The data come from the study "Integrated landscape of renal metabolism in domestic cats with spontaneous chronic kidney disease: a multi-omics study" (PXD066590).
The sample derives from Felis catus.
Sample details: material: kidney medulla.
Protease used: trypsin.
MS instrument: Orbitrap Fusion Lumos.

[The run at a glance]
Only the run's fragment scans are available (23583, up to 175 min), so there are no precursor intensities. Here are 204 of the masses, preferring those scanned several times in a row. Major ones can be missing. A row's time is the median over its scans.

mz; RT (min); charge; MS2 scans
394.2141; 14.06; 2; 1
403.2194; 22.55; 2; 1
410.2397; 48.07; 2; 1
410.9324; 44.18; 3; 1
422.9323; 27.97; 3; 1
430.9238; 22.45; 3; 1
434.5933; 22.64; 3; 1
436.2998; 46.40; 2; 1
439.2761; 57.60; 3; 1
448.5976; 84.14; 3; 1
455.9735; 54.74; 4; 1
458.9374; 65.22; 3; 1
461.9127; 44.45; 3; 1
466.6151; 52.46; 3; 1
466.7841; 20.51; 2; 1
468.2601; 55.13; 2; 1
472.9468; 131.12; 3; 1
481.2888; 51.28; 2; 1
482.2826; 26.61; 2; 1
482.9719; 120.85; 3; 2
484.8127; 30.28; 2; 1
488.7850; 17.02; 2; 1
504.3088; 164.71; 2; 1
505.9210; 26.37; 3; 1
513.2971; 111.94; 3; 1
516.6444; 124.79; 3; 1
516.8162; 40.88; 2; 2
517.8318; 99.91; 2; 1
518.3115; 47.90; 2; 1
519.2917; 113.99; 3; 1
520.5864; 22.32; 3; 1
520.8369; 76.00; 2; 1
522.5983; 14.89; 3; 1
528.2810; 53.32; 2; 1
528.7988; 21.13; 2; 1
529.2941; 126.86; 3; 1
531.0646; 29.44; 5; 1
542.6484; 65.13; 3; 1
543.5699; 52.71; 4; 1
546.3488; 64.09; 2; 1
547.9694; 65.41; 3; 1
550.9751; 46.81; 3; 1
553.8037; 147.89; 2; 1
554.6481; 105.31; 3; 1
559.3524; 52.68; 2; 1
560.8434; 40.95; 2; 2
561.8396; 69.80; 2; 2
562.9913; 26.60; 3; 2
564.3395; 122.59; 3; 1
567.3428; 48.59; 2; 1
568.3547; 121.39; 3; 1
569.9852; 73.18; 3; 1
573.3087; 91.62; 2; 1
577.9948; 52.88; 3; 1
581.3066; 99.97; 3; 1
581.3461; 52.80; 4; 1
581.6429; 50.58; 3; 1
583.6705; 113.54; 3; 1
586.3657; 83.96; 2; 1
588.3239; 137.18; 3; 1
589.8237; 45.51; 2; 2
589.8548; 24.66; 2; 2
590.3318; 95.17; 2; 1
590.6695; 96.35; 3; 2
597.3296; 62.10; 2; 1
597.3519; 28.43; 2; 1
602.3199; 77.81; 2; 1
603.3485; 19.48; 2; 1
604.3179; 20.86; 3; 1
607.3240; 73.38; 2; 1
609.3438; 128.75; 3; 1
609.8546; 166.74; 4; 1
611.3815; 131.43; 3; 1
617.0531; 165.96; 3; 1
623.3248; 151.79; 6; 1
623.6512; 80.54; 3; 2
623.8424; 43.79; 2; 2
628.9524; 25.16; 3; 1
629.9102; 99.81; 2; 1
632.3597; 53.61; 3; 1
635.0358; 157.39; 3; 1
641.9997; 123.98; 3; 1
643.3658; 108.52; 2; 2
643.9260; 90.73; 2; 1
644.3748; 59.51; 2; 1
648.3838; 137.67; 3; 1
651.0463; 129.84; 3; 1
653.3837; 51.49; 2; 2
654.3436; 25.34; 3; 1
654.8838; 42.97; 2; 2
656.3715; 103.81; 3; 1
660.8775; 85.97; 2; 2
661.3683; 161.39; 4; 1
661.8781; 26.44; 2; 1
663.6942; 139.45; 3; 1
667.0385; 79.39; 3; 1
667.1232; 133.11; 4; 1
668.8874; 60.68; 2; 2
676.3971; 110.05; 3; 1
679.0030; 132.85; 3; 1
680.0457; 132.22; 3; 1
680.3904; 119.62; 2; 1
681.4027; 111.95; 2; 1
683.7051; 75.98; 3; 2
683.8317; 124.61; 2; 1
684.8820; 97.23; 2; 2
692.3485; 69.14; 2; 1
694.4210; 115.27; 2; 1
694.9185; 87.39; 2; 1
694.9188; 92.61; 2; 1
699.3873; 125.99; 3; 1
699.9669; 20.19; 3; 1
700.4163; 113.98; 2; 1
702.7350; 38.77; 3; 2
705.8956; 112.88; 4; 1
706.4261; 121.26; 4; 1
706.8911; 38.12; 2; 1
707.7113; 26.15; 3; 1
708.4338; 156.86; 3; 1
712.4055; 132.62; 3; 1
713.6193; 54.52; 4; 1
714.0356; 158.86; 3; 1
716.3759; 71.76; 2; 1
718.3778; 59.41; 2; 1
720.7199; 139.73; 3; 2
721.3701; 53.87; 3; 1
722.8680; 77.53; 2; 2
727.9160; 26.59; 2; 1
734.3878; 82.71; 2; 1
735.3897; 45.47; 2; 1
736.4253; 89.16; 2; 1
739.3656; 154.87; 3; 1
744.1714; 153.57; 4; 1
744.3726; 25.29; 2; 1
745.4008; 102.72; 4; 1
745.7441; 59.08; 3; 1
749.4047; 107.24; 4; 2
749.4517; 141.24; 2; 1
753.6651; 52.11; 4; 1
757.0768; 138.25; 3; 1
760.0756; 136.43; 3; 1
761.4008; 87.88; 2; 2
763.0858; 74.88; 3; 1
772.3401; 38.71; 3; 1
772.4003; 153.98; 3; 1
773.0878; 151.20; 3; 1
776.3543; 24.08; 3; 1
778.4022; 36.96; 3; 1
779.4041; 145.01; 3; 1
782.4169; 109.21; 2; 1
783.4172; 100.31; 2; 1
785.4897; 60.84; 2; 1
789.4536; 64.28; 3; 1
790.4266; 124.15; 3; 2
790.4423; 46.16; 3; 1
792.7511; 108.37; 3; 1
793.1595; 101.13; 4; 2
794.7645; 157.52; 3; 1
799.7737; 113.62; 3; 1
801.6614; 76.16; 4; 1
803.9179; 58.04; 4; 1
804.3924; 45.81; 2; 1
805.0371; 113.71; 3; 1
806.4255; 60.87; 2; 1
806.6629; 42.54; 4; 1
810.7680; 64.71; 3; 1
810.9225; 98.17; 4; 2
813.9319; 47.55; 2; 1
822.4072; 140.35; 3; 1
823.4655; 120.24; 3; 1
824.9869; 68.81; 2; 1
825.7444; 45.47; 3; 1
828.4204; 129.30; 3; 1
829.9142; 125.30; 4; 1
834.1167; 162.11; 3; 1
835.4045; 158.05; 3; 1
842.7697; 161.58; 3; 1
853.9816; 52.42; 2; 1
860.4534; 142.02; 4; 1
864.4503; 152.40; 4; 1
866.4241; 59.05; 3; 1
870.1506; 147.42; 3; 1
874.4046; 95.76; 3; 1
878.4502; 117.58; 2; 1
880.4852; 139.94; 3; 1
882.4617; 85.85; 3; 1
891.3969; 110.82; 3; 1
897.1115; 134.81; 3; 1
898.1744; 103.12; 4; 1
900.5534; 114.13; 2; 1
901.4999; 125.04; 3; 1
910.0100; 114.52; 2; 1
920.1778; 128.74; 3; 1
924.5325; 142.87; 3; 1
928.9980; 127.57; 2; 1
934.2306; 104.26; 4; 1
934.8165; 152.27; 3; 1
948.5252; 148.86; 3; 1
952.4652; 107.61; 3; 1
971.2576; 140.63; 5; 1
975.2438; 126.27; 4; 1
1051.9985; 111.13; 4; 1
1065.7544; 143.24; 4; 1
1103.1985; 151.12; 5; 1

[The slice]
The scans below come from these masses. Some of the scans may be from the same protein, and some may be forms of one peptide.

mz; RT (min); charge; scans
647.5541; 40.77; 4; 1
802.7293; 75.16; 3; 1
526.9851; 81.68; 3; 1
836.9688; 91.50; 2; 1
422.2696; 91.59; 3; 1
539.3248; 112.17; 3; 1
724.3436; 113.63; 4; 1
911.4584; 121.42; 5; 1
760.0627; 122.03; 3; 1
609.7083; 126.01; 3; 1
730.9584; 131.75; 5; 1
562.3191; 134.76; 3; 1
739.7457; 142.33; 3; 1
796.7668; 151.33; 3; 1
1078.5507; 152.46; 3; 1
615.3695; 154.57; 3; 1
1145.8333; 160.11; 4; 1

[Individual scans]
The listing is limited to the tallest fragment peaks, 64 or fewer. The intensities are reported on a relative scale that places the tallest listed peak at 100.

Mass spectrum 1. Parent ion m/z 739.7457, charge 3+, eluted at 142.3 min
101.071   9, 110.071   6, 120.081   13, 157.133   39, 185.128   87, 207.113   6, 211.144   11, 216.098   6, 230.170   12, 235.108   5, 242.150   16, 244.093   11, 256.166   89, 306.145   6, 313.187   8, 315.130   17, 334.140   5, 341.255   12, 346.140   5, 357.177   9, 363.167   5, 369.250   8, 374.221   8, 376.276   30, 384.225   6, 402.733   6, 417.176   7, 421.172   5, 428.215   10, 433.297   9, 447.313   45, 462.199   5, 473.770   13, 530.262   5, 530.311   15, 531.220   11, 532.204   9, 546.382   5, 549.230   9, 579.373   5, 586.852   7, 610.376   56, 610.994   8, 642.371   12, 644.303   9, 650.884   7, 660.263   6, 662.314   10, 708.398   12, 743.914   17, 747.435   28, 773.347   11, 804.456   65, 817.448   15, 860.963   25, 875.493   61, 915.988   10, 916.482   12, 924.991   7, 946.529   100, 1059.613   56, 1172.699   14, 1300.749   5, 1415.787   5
Annotation: immonium Q at 101.071; immonium H at 110.071; immonium F at 120.081; a2 at 157.133; b2 at 185.128; int SF-CO at 207.113; int QS at 216.098; intact tag at 230.170; int SF at 235.108; int LQ at 242.150; int DQ at 244.093; b3 at 256.166; int SFA at 306.145; int ALQ at 313.187; int ADQ at 315.130; int FAD at 334.140; a4 at 341.255; int DQL at 357.177; int QSF at 363.167; b4 at 369.250; y4++ at 374.221; y1 at 376.276; int AALQ at 384.225; y5++ at 402.733; int SFAD at 421.172; int ADQL at 428.215; y2 at 447.313; int FADQ at 462.199; y7++ at 473.770; y8++ at 530.311; y9++ at 586.852; y3 at 610.376; y10-NH3++ at 642.371; y10++ at 650.884; y11++ at 708.398; y12++ at 743.914; y4 at 747.435; y5 at 804.456; y13++ at 817.448; y14++ at 860.963; y6 at 875.493; y15-H2O++ at 915.988; y15-NH3++ at 916.482; y15++ at 924.991; y7 at 946.529; y8 at 1059.613; y9 at 1172.699; y10 at 1300.749; y11 at 1415.787
Assignment: IAALQSFADQLIAAGHYAK[TMT6plex]
Posterior probability: 0.99
Lower-ranked matches: none
From: Spectrin alpha, non-erythrocytic 1 (SPTAN1, A0ABI8AFI9)

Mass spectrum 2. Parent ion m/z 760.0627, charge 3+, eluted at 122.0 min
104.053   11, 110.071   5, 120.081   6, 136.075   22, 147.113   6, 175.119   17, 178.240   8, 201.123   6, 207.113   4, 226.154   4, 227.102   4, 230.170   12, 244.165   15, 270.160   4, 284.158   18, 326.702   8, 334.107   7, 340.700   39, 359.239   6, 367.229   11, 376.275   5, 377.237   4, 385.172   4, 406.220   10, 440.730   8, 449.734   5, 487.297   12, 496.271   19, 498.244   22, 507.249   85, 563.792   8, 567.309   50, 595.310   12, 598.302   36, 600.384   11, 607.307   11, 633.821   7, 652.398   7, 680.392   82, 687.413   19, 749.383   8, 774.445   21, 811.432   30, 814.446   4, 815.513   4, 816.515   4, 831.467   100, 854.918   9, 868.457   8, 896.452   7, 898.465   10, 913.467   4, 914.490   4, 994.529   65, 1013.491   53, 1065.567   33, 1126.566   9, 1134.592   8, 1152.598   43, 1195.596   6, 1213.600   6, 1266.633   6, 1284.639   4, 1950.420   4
Annotation: immonium M at 104.053; immonium H at 110.071; immonium Y at 136.075; y1 at 175.119; int LS at 201.123; intact tag at 230.170; b3++ at 284.158; int MSD at 334.107; b4++ at 340.700; y3 at 359.239; b1 at 367.229; b5++ at 406.220; b6-H2O++ at 440.730; b6++ at 449.734; y4 at 487.297; b2 at 496.271; b7-H2O++ at 498.244; b7++ at 507.249; b8++ at 563.792; b3 at 567.309; b9-H2O++ at 598.302; y5 at 600.384; b9++ at 607.307; b10-H2O++ at 633.821; a4 at 652.398; b4 at 680.392; y6 at 687.413; y7 at 774.445; b5 at 811.432; y8-NH3 at 814.446; y8 at 831.467; b6 at 898.465; y9 at 994.529; b7 at 1013.491; y10 at 1065.567; b8 at 1126.566; y11-H2O at 1134.592; y11 at 1152.598; b9-H2O at 1195.596; b9 at 1213.600; b10-H2O at 1266.633; b10 at 1284.639
Assignment: [TMT6plex]-HEALMSDLSAYGSSIQALR
Posterior probability: 0.99
Lower-ranked matches: none
From: Spectrin alpha, non-erythrocytic 1 (SPTAN1, A0ABI8AFI9)

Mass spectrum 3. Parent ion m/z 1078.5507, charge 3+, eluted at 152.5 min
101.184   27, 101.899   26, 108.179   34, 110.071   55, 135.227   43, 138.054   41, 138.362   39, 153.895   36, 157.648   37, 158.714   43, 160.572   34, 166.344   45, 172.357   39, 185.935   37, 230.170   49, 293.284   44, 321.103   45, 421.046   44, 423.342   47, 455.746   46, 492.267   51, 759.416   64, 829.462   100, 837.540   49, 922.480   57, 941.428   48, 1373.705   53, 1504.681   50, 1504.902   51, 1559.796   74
Annotation: immonium H at 110.071; intact tag at 230.170; b2 at 492.267; b5 at 759.416; y7 at 829.462; b6 at 922.480; y12 at 1373.705; y13 at 1559.796
Assignment: [TMT6plex]-DFPGIYSTINAHQWSETVQPIMEALR with an M+1 precursor
Posterior probability: 0.60
Lower-ranked matches: other - 0.40
From: COP9 signalosome complex subunit 8 (A0ABI7WWX5), if the peptide is right

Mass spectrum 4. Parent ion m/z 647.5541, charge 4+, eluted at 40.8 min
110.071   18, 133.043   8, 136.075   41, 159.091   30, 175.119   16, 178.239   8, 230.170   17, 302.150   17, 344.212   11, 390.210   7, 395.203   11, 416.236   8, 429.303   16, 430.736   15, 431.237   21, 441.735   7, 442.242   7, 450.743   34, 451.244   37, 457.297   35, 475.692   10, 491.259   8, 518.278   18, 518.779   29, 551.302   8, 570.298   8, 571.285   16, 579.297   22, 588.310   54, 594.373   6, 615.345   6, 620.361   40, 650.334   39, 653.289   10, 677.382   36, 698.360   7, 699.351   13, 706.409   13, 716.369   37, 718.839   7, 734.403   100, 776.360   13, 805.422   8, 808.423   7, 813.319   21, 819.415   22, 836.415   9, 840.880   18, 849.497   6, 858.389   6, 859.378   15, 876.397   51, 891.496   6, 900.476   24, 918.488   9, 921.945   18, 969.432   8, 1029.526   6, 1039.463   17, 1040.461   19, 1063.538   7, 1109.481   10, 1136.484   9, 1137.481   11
Annotation: immonium H at 110.071; immonium C(cam) at 133.043; immonium Y at 136.075; immonium W at 159.091; y1 at 175.119; intact tag at 230.170; y3 at 395.203; b2 at 416.236; y7++ at 475.692; a3 at 551.302; b3 at 579.297; b4 at 650.334; y5 at 653.289; y9++ at 718.839; y10++ at 776.360; a5 at 808.423; y6 at 813.319; b10++ at 819.415; b5 at 836.415; y11++ at 840.880; y12++ at 876.397; y13++ at 969.432
Assignment: [TMT6plex]-EGYAWAEDK[TMT6plex]EHC[Carbamidomethyl]EEYGR
Posterior probability: 0.99
Lower-ranked matches: none
From: RNA-splicing ligase RtcB homolog (RTCB, A0ABI7ZBM5)

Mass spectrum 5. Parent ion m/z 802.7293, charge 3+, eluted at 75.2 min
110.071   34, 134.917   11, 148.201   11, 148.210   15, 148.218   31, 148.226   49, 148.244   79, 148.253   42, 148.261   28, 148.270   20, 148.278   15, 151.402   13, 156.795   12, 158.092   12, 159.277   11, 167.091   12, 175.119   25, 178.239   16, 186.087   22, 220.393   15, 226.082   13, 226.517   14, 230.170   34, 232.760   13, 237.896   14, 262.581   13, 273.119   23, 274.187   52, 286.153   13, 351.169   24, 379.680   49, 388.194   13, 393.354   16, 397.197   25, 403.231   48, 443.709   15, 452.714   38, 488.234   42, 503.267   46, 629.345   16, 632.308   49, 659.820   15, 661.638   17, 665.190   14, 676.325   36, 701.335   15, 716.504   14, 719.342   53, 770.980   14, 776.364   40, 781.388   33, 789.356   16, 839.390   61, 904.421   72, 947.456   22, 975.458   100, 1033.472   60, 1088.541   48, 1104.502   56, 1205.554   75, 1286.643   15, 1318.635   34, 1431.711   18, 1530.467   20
Annotation: immonium H at 110.071; y1-NH3 at 158.092; y1 at 175.119; int GQ at 186.087; intact tag at 230.170; int SGQ at 273.119; y2 at 274.187; y3 at 403.231; b3 at 503.267; b4 at 632.308; y12++ at 659.820; y6 at 676.325; b5-H2O at 701.335; b5 at 719.342; b6 at 776.364; y7 at 839.390; b7 at 904.421; a8 at 947.456; b8 at 975.458; y9 at 1033.472; b9 at 1088.541; y10 at 1104.502; y11 at 1205.554; y12 at 1318.635; y13 at 1431.711
Assignment: [TMT6plex]-SADESGQALLTAGHYASDEVR
Posterior probability: 0.99
Lower-ranked matches: none
From: Spectrin alpha, non-erythrocytic 1 (SPTAN1, A0ABI8AFI9)

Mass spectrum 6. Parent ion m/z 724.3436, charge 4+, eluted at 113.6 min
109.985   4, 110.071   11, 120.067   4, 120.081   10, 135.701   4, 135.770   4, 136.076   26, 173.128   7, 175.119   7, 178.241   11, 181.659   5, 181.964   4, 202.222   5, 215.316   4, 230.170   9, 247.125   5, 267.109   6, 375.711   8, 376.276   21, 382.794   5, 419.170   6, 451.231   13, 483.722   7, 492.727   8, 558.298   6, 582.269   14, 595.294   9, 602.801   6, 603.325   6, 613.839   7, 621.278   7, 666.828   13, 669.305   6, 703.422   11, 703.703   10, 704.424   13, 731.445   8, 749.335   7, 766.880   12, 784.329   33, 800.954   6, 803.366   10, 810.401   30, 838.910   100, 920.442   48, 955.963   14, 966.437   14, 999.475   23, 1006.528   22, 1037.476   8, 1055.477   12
Annotation: immonium H at 110.071; immonium Y at 136.076; y1 at 175.119; b2 at 267.109; b4 at 451.231; b9-H2O++ at 483.722; b9++ at 492.727; b5 at 582.269; y10++ at 602.801; y5 at 621.278; y11++ at 666.828; b6 at 669.305; y6 at 749.335; y13++ at 766.880; b7 at 784.329; y14++ at 810.401; y15++ at 838.910; y16++ at 920.442; y17++ at 955.963; b9-H2O at 966.437; y18++ at 999.475; b10-H2O at 1037.476; b10 at 1055.477
Assignment: HEALMSDLSAYGSSIQALRDQAQSC[Carbamidomethyl]R
Posterior probability: 0.99
Lower-ranked matches: none
From: Spectrin alpha, non-erythrocytic 1 (SPTAN1, A0ABI8AFI9)

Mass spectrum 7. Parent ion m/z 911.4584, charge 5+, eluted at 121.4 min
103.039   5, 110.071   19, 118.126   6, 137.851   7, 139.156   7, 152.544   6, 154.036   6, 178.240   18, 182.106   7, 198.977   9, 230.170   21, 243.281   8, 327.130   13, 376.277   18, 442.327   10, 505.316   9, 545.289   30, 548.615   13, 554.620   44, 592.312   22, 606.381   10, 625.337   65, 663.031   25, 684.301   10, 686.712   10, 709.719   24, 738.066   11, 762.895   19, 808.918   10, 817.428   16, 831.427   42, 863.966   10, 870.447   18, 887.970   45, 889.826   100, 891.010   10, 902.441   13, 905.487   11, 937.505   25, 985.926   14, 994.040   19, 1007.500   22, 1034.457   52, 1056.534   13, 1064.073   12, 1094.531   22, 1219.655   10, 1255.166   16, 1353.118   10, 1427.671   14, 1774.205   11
Annotation: immonium H at 110.071; intact tag at 230.170; int PND at 327.130; y1 at 376.277; b2 at 442.327; y2 at 505.316; b13+++ at 554.620; b14+++ at 592.312; b15+++ at 625.337; b16+++ at 663.031; b17+++ at 686.712; b12++ at 762.895; b13++ at 831.427; y5 at 870.447; b14++ at 887.970; b15++ at 937.505; y15++ at 985.926; b16++ at 994.040; y6 at 1007.500; y16++ at 1034.457; b18-H2O++ at 1064.073; y7 at 1094.531; y10 at 1427.671
Assignment: [TMT6plex]-LVLGTHTSDEQNHLVIASVQLPNDDAQFDASHYDSEK[TMT6plex] with an M+1 precursor
Posterior probability: 0.90
Lower-ranked matches: none
From: Histone-binding protein RBBP4-like N-terminal domain-containing protein (RBBP4, A0ABI8AMN5)

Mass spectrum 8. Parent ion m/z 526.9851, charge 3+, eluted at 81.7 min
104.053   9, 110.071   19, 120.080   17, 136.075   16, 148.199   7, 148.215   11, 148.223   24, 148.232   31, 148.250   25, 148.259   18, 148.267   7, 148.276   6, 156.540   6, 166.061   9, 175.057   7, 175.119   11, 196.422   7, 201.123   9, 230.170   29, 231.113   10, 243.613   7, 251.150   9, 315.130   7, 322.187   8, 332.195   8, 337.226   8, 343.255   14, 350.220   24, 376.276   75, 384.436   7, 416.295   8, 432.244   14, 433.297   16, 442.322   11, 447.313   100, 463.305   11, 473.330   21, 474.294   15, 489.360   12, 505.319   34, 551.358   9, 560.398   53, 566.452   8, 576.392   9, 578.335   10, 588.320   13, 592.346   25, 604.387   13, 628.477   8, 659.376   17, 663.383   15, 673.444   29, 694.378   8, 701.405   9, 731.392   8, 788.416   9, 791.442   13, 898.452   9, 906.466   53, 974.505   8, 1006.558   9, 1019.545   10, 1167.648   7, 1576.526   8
Annotation: immonium H at 110.071; intact tag at 230.170; b2 at 251.150; int AQD at 315.130; b6++ at 332.195; b3 at 350.220; y1 at 376.276; y2 at 447.313; b4 at 463.305; y3 at 560.398; b5 at 592.346; b6 at 663.383; b7 at 791.442; b8 at 906.466; b9 at 1019.545
Assignment: IHVLEAQDLIAK[TMT6plex]
Posterior probability: 0.99
Lower-ranked matches: none
From: Extended synaptotagmin 1 (ESYT1, A0ABI7ZPZ3)

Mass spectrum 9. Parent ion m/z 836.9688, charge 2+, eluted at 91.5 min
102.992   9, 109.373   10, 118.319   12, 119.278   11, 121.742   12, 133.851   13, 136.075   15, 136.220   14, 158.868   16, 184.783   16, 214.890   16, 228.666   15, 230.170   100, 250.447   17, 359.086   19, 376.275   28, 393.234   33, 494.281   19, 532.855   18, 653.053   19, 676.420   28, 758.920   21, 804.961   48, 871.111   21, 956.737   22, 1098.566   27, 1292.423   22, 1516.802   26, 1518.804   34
Annotation: immonium Y at 136.075; intact tag at 230.170; y1 at 376.275; b1 at 393.234; b2 at 494.281; y4 at 676.420; b7 at 1098.566
Assignment: [TMT6plex]-YTLNFETAQK[TMT6plex]
Posterior probability: 0.99
Lower-ranked matches: none
From: Versican core protein (VCAN, A0ABI7Z9G7)

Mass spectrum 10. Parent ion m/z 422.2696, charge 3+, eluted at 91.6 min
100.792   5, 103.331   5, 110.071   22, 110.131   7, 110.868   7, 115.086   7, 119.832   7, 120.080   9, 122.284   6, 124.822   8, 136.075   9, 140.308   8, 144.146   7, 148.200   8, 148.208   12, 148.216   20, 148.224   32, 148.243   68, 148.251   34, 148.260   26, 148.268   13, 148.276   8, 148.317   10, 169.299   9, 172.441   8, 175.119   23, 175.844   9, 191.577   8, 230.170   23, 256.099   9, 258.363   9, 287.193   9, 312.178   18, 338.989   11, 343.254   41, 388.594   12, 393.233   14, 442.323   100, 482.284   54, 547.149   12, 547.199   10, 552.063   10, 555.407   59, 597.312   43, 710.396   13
Annotation: immonium H at 110.071; y1 at 175.119; intact tag at 230.170; y2 at 312.178; b1 at 343.254; b2 at 442.323; y4 at 482.284; b3 at 555.407; y5 at 597.312; y6 at 710.396
Assignment: [TMT6plex]-LVLLDGIHR
Posterior probability: 0.99
Lower-ranked matches: none
From: VWFA domain-containing protein (VWA8, A0ABI7Y807)

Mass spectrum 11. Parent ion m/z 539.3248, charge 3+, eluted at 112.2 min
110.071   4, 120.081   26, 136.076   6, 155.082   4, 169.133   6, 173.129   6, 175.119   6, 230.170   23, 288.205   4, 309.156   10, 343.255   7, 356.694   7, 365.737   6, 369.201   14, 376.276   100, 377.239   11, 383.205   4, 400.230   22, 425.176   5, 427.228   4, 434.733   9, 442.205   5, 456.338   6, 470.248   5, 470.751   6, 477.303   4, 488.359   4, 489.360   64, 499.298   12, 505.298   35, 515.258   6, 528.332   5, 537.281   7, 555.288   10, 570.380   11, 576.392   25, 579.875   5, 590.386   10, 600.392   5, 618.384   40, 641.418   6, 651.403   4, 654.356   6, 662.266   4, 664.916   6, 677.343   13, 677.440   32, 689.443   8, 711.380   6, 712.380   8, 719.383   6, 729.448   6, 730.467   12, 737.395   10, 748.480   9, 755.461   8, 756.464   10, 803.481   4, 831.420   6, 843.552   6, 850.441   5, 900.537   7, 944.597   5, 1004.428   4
Annotation: intact tag at 230.170; y5-H2O++ at 365.737; y1 at 376.276; b4-NH3 at 425.176; int AQNI at 427.228; b4 at 442.205; y2 at 489.360; b5-H2O at 537.281; b5 at 555.288; y3 at 576.392; b6 at 654.356; y4 at 677.440; y5-H2O at 730.467; b7-H2O at 737.395; y5 at 748.480; y6-H2O at 843.552; y7-H2O at 944.597
Assignment: QAQNIVTLATSIK[TMT6plex]
Posterior probability: 0.99
Lower-ranked matches: none
From: Citramalyl-CoA lyase (CLYBL, A0ABI7WN51)

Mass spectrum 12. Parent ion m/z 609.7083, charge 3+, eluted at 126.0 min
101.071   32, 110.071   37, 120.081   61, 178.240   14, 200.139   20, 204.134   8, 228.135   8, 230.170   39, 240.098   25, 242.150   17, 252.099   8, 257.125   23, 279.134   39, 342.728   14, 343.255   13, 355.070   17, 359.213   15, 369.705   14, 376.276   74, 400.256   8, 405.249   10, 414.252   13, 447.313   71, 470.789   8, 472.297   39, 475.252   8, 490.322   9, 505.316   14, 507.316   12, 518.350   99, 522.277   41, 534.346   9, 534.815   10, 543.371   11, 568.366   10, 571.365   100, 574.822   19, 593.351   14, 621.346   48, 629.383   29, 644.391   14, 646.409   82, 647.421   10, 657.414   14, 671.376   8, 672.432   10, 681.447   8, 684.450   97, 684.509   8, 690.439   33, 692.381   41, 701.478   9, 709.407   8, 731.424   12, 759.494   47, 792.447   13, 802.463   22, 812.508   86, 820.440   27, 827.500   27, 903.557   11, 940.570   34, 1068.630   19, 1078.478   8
Annotation: immonium Q at 101.071; intact tag at 230.170; int LQ at 242.150; int QQ at 257.125; b1 at 343.255; y1 at 376.276; y2 at 447.313; b2 at 472.297; y3 at 518.350; a3 at 543.371; b3 at 571.365; y4-NH3 at 629.383; y4 at 646.409; b4 at 684.450; y5 at 759.494; b5 at 812.508; b6 at 940.570; b7 at 1068.630
Assignment: [TMT6plex]-LEVLQQQLQAAK[TMT6plex]
Posterior probability: 0.99
Lower-ranked matches: none
From: Nuclear mitotic apparatus protein 1 N-terminal hook domain-containing protein (NUMA1, A0ABI8A9V2)

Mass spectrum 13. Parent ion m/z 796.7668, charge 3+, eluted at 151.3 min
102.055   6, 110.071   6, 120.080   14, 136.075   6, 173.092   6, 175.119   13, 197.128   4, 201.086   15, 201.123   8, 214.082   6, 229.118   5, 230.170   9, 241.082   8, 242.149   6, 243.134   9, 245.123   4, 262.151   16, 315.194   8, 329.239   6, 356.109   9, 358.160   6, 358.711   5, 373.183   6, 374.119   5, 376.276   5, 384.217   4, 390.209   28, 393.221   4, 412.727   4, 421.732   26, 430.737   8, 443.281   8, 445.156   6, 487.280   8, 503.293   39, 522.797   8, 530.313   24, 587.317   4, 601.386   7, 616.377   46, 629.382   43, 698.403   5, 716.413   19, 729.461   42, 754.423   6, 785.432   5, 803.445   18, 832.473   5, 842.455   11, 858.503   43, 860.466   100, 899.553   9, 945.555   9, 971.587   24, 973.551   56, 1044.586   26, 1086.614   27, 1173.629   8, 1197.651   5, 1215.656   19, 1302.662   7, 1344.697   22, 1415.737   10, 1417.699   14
Annotation: immonium E at 102.055; int AE-CO at 173.092; y1 at 175.119; int AE at 201.086; int DL-CO at 201.123; int DL at 229.118; intact tag at 230.170; int LQ at 242.149; int LE at 243.134; y2-NH3 at 245.123; y2 at 262.151; b1 at 329.239; int EED-H2O at 356.109; int EDL at 358.160; y3-NH3 at 373.183; int EED at 374.119; y3 at 390.209; b2 at 443.281; int AEED at 445.156; y4 at 503.293; b3 at 530.313; a4 at 601.386; y5 at 616.377; b4 at 629.382; b5-H2O at 698.403; b5 at 716.413; y6 at 729.461; b6-H2O at 785.432; b6 at 803.445; a7 at 832.473; b7-H2O at 842.455; y7 at 858.503; b7 at 860.466; a8 at 945.555; y8 at 971.587; b8 at 973.551; b9 at 1044.586; y9 at 1086.614; b10 at 1173.629; y10-H2O at 1197.651; y10 at 1215.656; b11 at 1302.662; y11 at 1344.697; y12 at 1415.737; b12 at 1417.699
Assignment: [TMT6plex]-VNSVSSGLAEEDLEILLQSR
Posterior probability: 0.99
Lower-ranked matches: none
From: Citramalyl-CoA lyase (CLYBL, A0ABI7WN51)

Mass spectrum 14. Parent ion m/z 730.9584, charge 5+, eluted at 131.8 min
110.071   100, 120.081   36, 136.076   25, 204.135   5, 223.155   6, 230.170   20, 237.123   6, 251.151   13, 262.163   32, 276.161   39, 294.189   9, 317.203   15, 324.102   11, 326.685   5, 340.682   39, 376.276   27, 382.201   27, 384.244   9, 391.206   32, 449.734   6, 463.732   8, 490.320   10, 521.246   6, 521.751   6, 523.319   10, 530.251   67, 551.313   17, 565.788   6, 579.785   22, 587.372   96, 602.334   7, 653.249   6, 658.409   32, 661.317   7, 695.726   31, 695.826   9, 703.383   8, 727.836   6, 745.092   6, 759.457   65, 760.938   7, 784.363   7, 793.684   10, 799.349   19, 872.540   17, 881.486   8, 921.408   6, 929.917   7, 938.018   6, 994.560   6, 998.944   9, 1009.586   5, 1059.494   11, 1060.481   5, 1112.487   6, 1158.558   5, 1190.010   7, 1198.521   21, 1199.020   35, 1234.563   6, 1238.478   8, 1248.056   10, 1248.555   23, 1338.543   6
Annotation: immonium H at 110.071; immonium F at 120.081; immonium Y at 136.076; int HL-CO at 223.155; intact tag at 230.170; int HL at 251.151; b3++ at 276.161; y3++ at 294.189; b1 at 317.203; int YC[Carbamidomethyl] at 324.102; b4++ at 340.682; y1 at 376.276; b5-H2O++ at 382.201; b5++ at 391.206; b6-H2O++ at 463.732; y2 at 490.320; b7-H2O++ at 521.246; b7-H2O++ iso1 at 521.751; a3 at 523.319; b7++ at 530.251; b3 at 551.313; b8++ at 579.785; y3 at 587.372; y4 at 658.409; b9++ at 661.317; y5 at 759.457; b18+++ at 799.349; y6 at 872.540; b13++ at 929.917; b7 at 1059.494; b16++ at 1112.487; b8 at 1158.558; b18++ at 1198.521; b18++ iso1 at 1199.020; b19++ at 1248.056; b19++ iso1 at 1248.555
Assignment: [TMT6plex]-SPHETYDVYC[Carbamidomethyl]YVDHLDGDVFHITAPNK[TMT6plex]
Posterior probability: 0.99
Lower-ranked matches: none
From: Versican core protein (VCAN, A0ABI7Z9G7)

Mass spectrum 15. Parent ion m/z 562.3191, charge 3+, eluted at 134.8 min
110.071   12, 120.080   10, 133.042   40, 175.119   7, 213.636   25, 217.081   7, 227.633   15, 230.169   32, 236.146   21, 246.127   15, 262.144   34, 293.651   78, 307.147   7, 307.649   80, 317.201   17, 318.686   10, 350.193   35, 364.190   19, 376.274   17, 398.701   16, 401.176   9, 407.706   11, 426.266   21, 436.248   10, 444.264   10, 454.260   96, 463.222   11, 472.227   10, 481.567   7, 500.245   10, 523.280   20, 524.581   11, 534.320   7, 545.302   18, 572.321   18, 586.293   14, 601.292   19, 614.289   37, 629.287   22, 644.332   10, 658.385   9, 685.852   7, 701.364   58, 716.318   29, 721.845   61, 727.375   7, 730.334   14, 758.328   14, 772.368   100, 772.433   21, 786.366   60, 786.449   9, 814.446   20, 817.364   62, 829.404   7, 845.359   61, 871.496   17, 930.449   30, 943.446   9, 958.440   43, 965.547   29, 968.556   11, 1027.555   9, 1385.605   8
Annotation: y1 at 175.119; intact tag at 230.169; y7++ at 436.248; b2 at 444.264; y4 at 545.302; b3 at 572.321; y5 at 658.385; b4 at 701.364; y6 at 772.433; a5 at 786.449; b5 at 814.446; y7 at 871.496; b7 at 1027.555
Assignment: [TMT6plex]-VDQEIVNIIQER
Posterior probability: 0.90
Lower-ranked matches: none
From: NADH dehydrogenase [ubiquinone] 1 beta subcomplex subunit 10 (NDUFB10, A0ABI7WCT0)

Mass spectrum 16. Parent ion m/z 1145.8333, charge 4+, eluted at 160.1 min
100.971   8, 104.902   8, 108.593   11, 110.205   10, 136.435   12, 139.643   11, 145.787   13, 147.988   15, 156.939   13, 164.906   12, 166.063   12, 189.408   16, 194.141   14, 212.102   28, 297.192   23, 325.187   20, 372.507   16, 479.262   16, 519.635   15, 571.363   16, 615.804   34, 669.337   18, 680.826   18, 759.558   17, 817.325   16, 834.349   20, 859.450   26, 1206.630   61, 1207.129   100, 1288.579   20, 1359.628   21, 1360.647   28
Annotation: int PGG at 212.102; int PGGI at 325.187; b3 at 571.363; y11++ at 680.826; y7-NH3 at 817.325; y7 at 834.349; b5 at 859.450; y21++ at 1206.630; y21++ iso1 at 1207.129; b9 at 1359.628; y11 at 1360.647
Assignment: [TMT6plex]-LLDQC[Carbamidomethyl]ENQELEAPGGIATPPVYGQLLALYLLHNDMNNAR
Posterior probability: 0.60
Lower-ranked matches: other - 0.40
From: COP9 signalosome complex subunit 8 (A0ABI7WWX5), if the peptide is right

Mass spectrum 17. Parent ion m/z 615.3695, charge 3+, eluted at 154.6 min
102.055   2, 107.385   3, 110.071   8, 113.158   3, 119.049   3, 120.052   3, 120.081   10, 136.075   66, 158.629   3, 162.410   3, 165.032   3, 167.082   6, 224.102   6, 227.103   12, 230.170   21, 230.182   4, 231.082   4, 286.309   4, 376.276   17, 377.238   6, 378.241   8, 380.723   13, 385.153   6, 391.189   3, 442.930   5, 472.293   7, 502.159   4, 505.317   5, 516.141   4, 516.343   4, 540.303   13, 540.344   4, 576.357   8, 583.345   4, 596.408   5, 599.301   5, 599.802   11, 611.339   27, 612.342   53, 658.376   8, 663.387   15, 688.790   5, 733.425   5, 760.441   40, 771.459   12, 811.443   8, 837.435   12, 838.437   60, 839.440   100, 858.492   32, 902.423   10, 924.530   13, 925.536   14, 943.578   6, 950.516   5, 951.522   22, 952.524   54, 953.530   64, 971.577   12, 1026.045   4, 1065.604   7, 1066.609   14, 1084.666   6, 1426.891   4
Annotation: immonium E at 102.055; intact tag at 230.170; y1 at 376.276; y5++ at 380.723; b2 at 472.293; y2 at 505.317; y3 at 576.357; b3 at 658.376; y4 at 663.387; y5 at 760.441; b4 at 771.459; b5 at 858.492; a6 at 943.578; b6 at 971.577; b7 at 1084.666
Assignment: [TMT6plex]-LEWLSLLPSAEK[TMT6plex]
Posterior probability: 0.99
Lower-ranked matches: none
From: Extended synaptotagmin 1 (ESYT1, A0ABI7ZPZ3)

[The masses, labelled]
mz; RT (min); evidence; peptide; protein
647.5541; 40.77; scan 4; [TMT6plex]-EGYAWAEDK[TMT6plex]EHC[Carbamidomethyl]EEYGR; RTCB
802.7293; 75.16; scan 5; [TMT6plex]-SADESGQALLTAGHYASDEVR; SPTAN1
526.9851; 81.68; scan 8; IHVLEAQDLIAK[TMT6plex]; ESYT1
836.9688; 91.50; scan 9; [TMT6plex]-YTLNFETAQK[TMT6plex]; VCAN
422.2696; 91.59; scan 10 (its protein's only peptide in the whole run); [TMT6plex]-LVLLDGIHR; VWA8 (rests on one peptide)
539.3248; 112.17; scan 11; QAQNIVTLATSIK[TMT6plex]; CLYBL
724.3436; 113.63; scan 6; HEALMSDLSAYGSSIQALRDQAQSC[Carbamidomethyl]R; SPTAN1
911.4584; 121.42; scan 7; [TMT6plex]-LVLGTHTSDEQNHLVIASVQLPNDDAQFDASHYDSEK[TMT6plex] with an M+1 precursor; RBBP4
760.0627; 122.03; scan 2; [TMT6plex]-HEALMSDLSAYGSSIQALR; SPTAN1
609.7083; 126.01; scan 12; [TMT6plex]-LEVLQQQLQAAK[TMT6plex]; NUMA1
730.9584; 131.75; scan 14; [TMT6plex]-SPHETYDVYC[Carbamidomethyl]YVDHLDGDVFHITAPNK[TMT6plex]; VCAN
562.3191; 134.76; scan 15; [TMT6plex]-VDQEIVNIIQER; NDUFB10
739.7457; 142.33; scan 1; IAALQSFADQLIAAGHYAK[TMT6plex]; SPTAN1
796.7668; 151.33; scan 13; [TMT6plex]-VNSVSSGLAEEDLEILLQSR; CLYBL
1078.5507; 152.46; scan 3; [TMT6plex]-DFPGIYSTINAHQWSETVQPIMEALR with an M+1 precursor (uncertain); COP9 signalosome complex subunit 8 (A0ABI7WWX5), if the peptide is right
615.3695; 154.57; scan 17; [TMT6plex]-LEWLSLLPSAEK[TMT6plex]; ESYT1
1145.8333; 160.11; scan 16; [TMT6plex]-LLDQC[Carbamidomethyl]ENQELEAPGGIATPPVYGQLLALYLLHNDMNNAR (uncertain); COP9 signalosome complex subunit 8 (A0ABI7WWX5), if the peptide is right

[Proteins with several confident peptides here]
- Scans 1, 2, 5 and 6: 4 peptides of Spectrin alpha, non-erythrocytic 1 (SPTAN1, A0ABI8AFI9). These scans cover residues 419-439, 932-957 and 1501-1519 of its 2498 residues.
- Scans 8 and 17: 2 peptides of Extended synaptotagmin 1 (ESYT1, A0ABI7ZPZ3). These scans cover residues 446-457 and 651-662 of its 1100 residues.
- Scans 9 and 14: 2 peptides of Versican core protein (VCAN, A0ABI7Z9G7). These scans cover residues 162-171 and 235-261 of its 3425 residues.
- Scans 11 and 13: 2 peptides of Citramalyl-CoA lyase (CLYBL, A0ABI7WN51). These scans cover residues 199-218 and 417-429 of its 431 residues.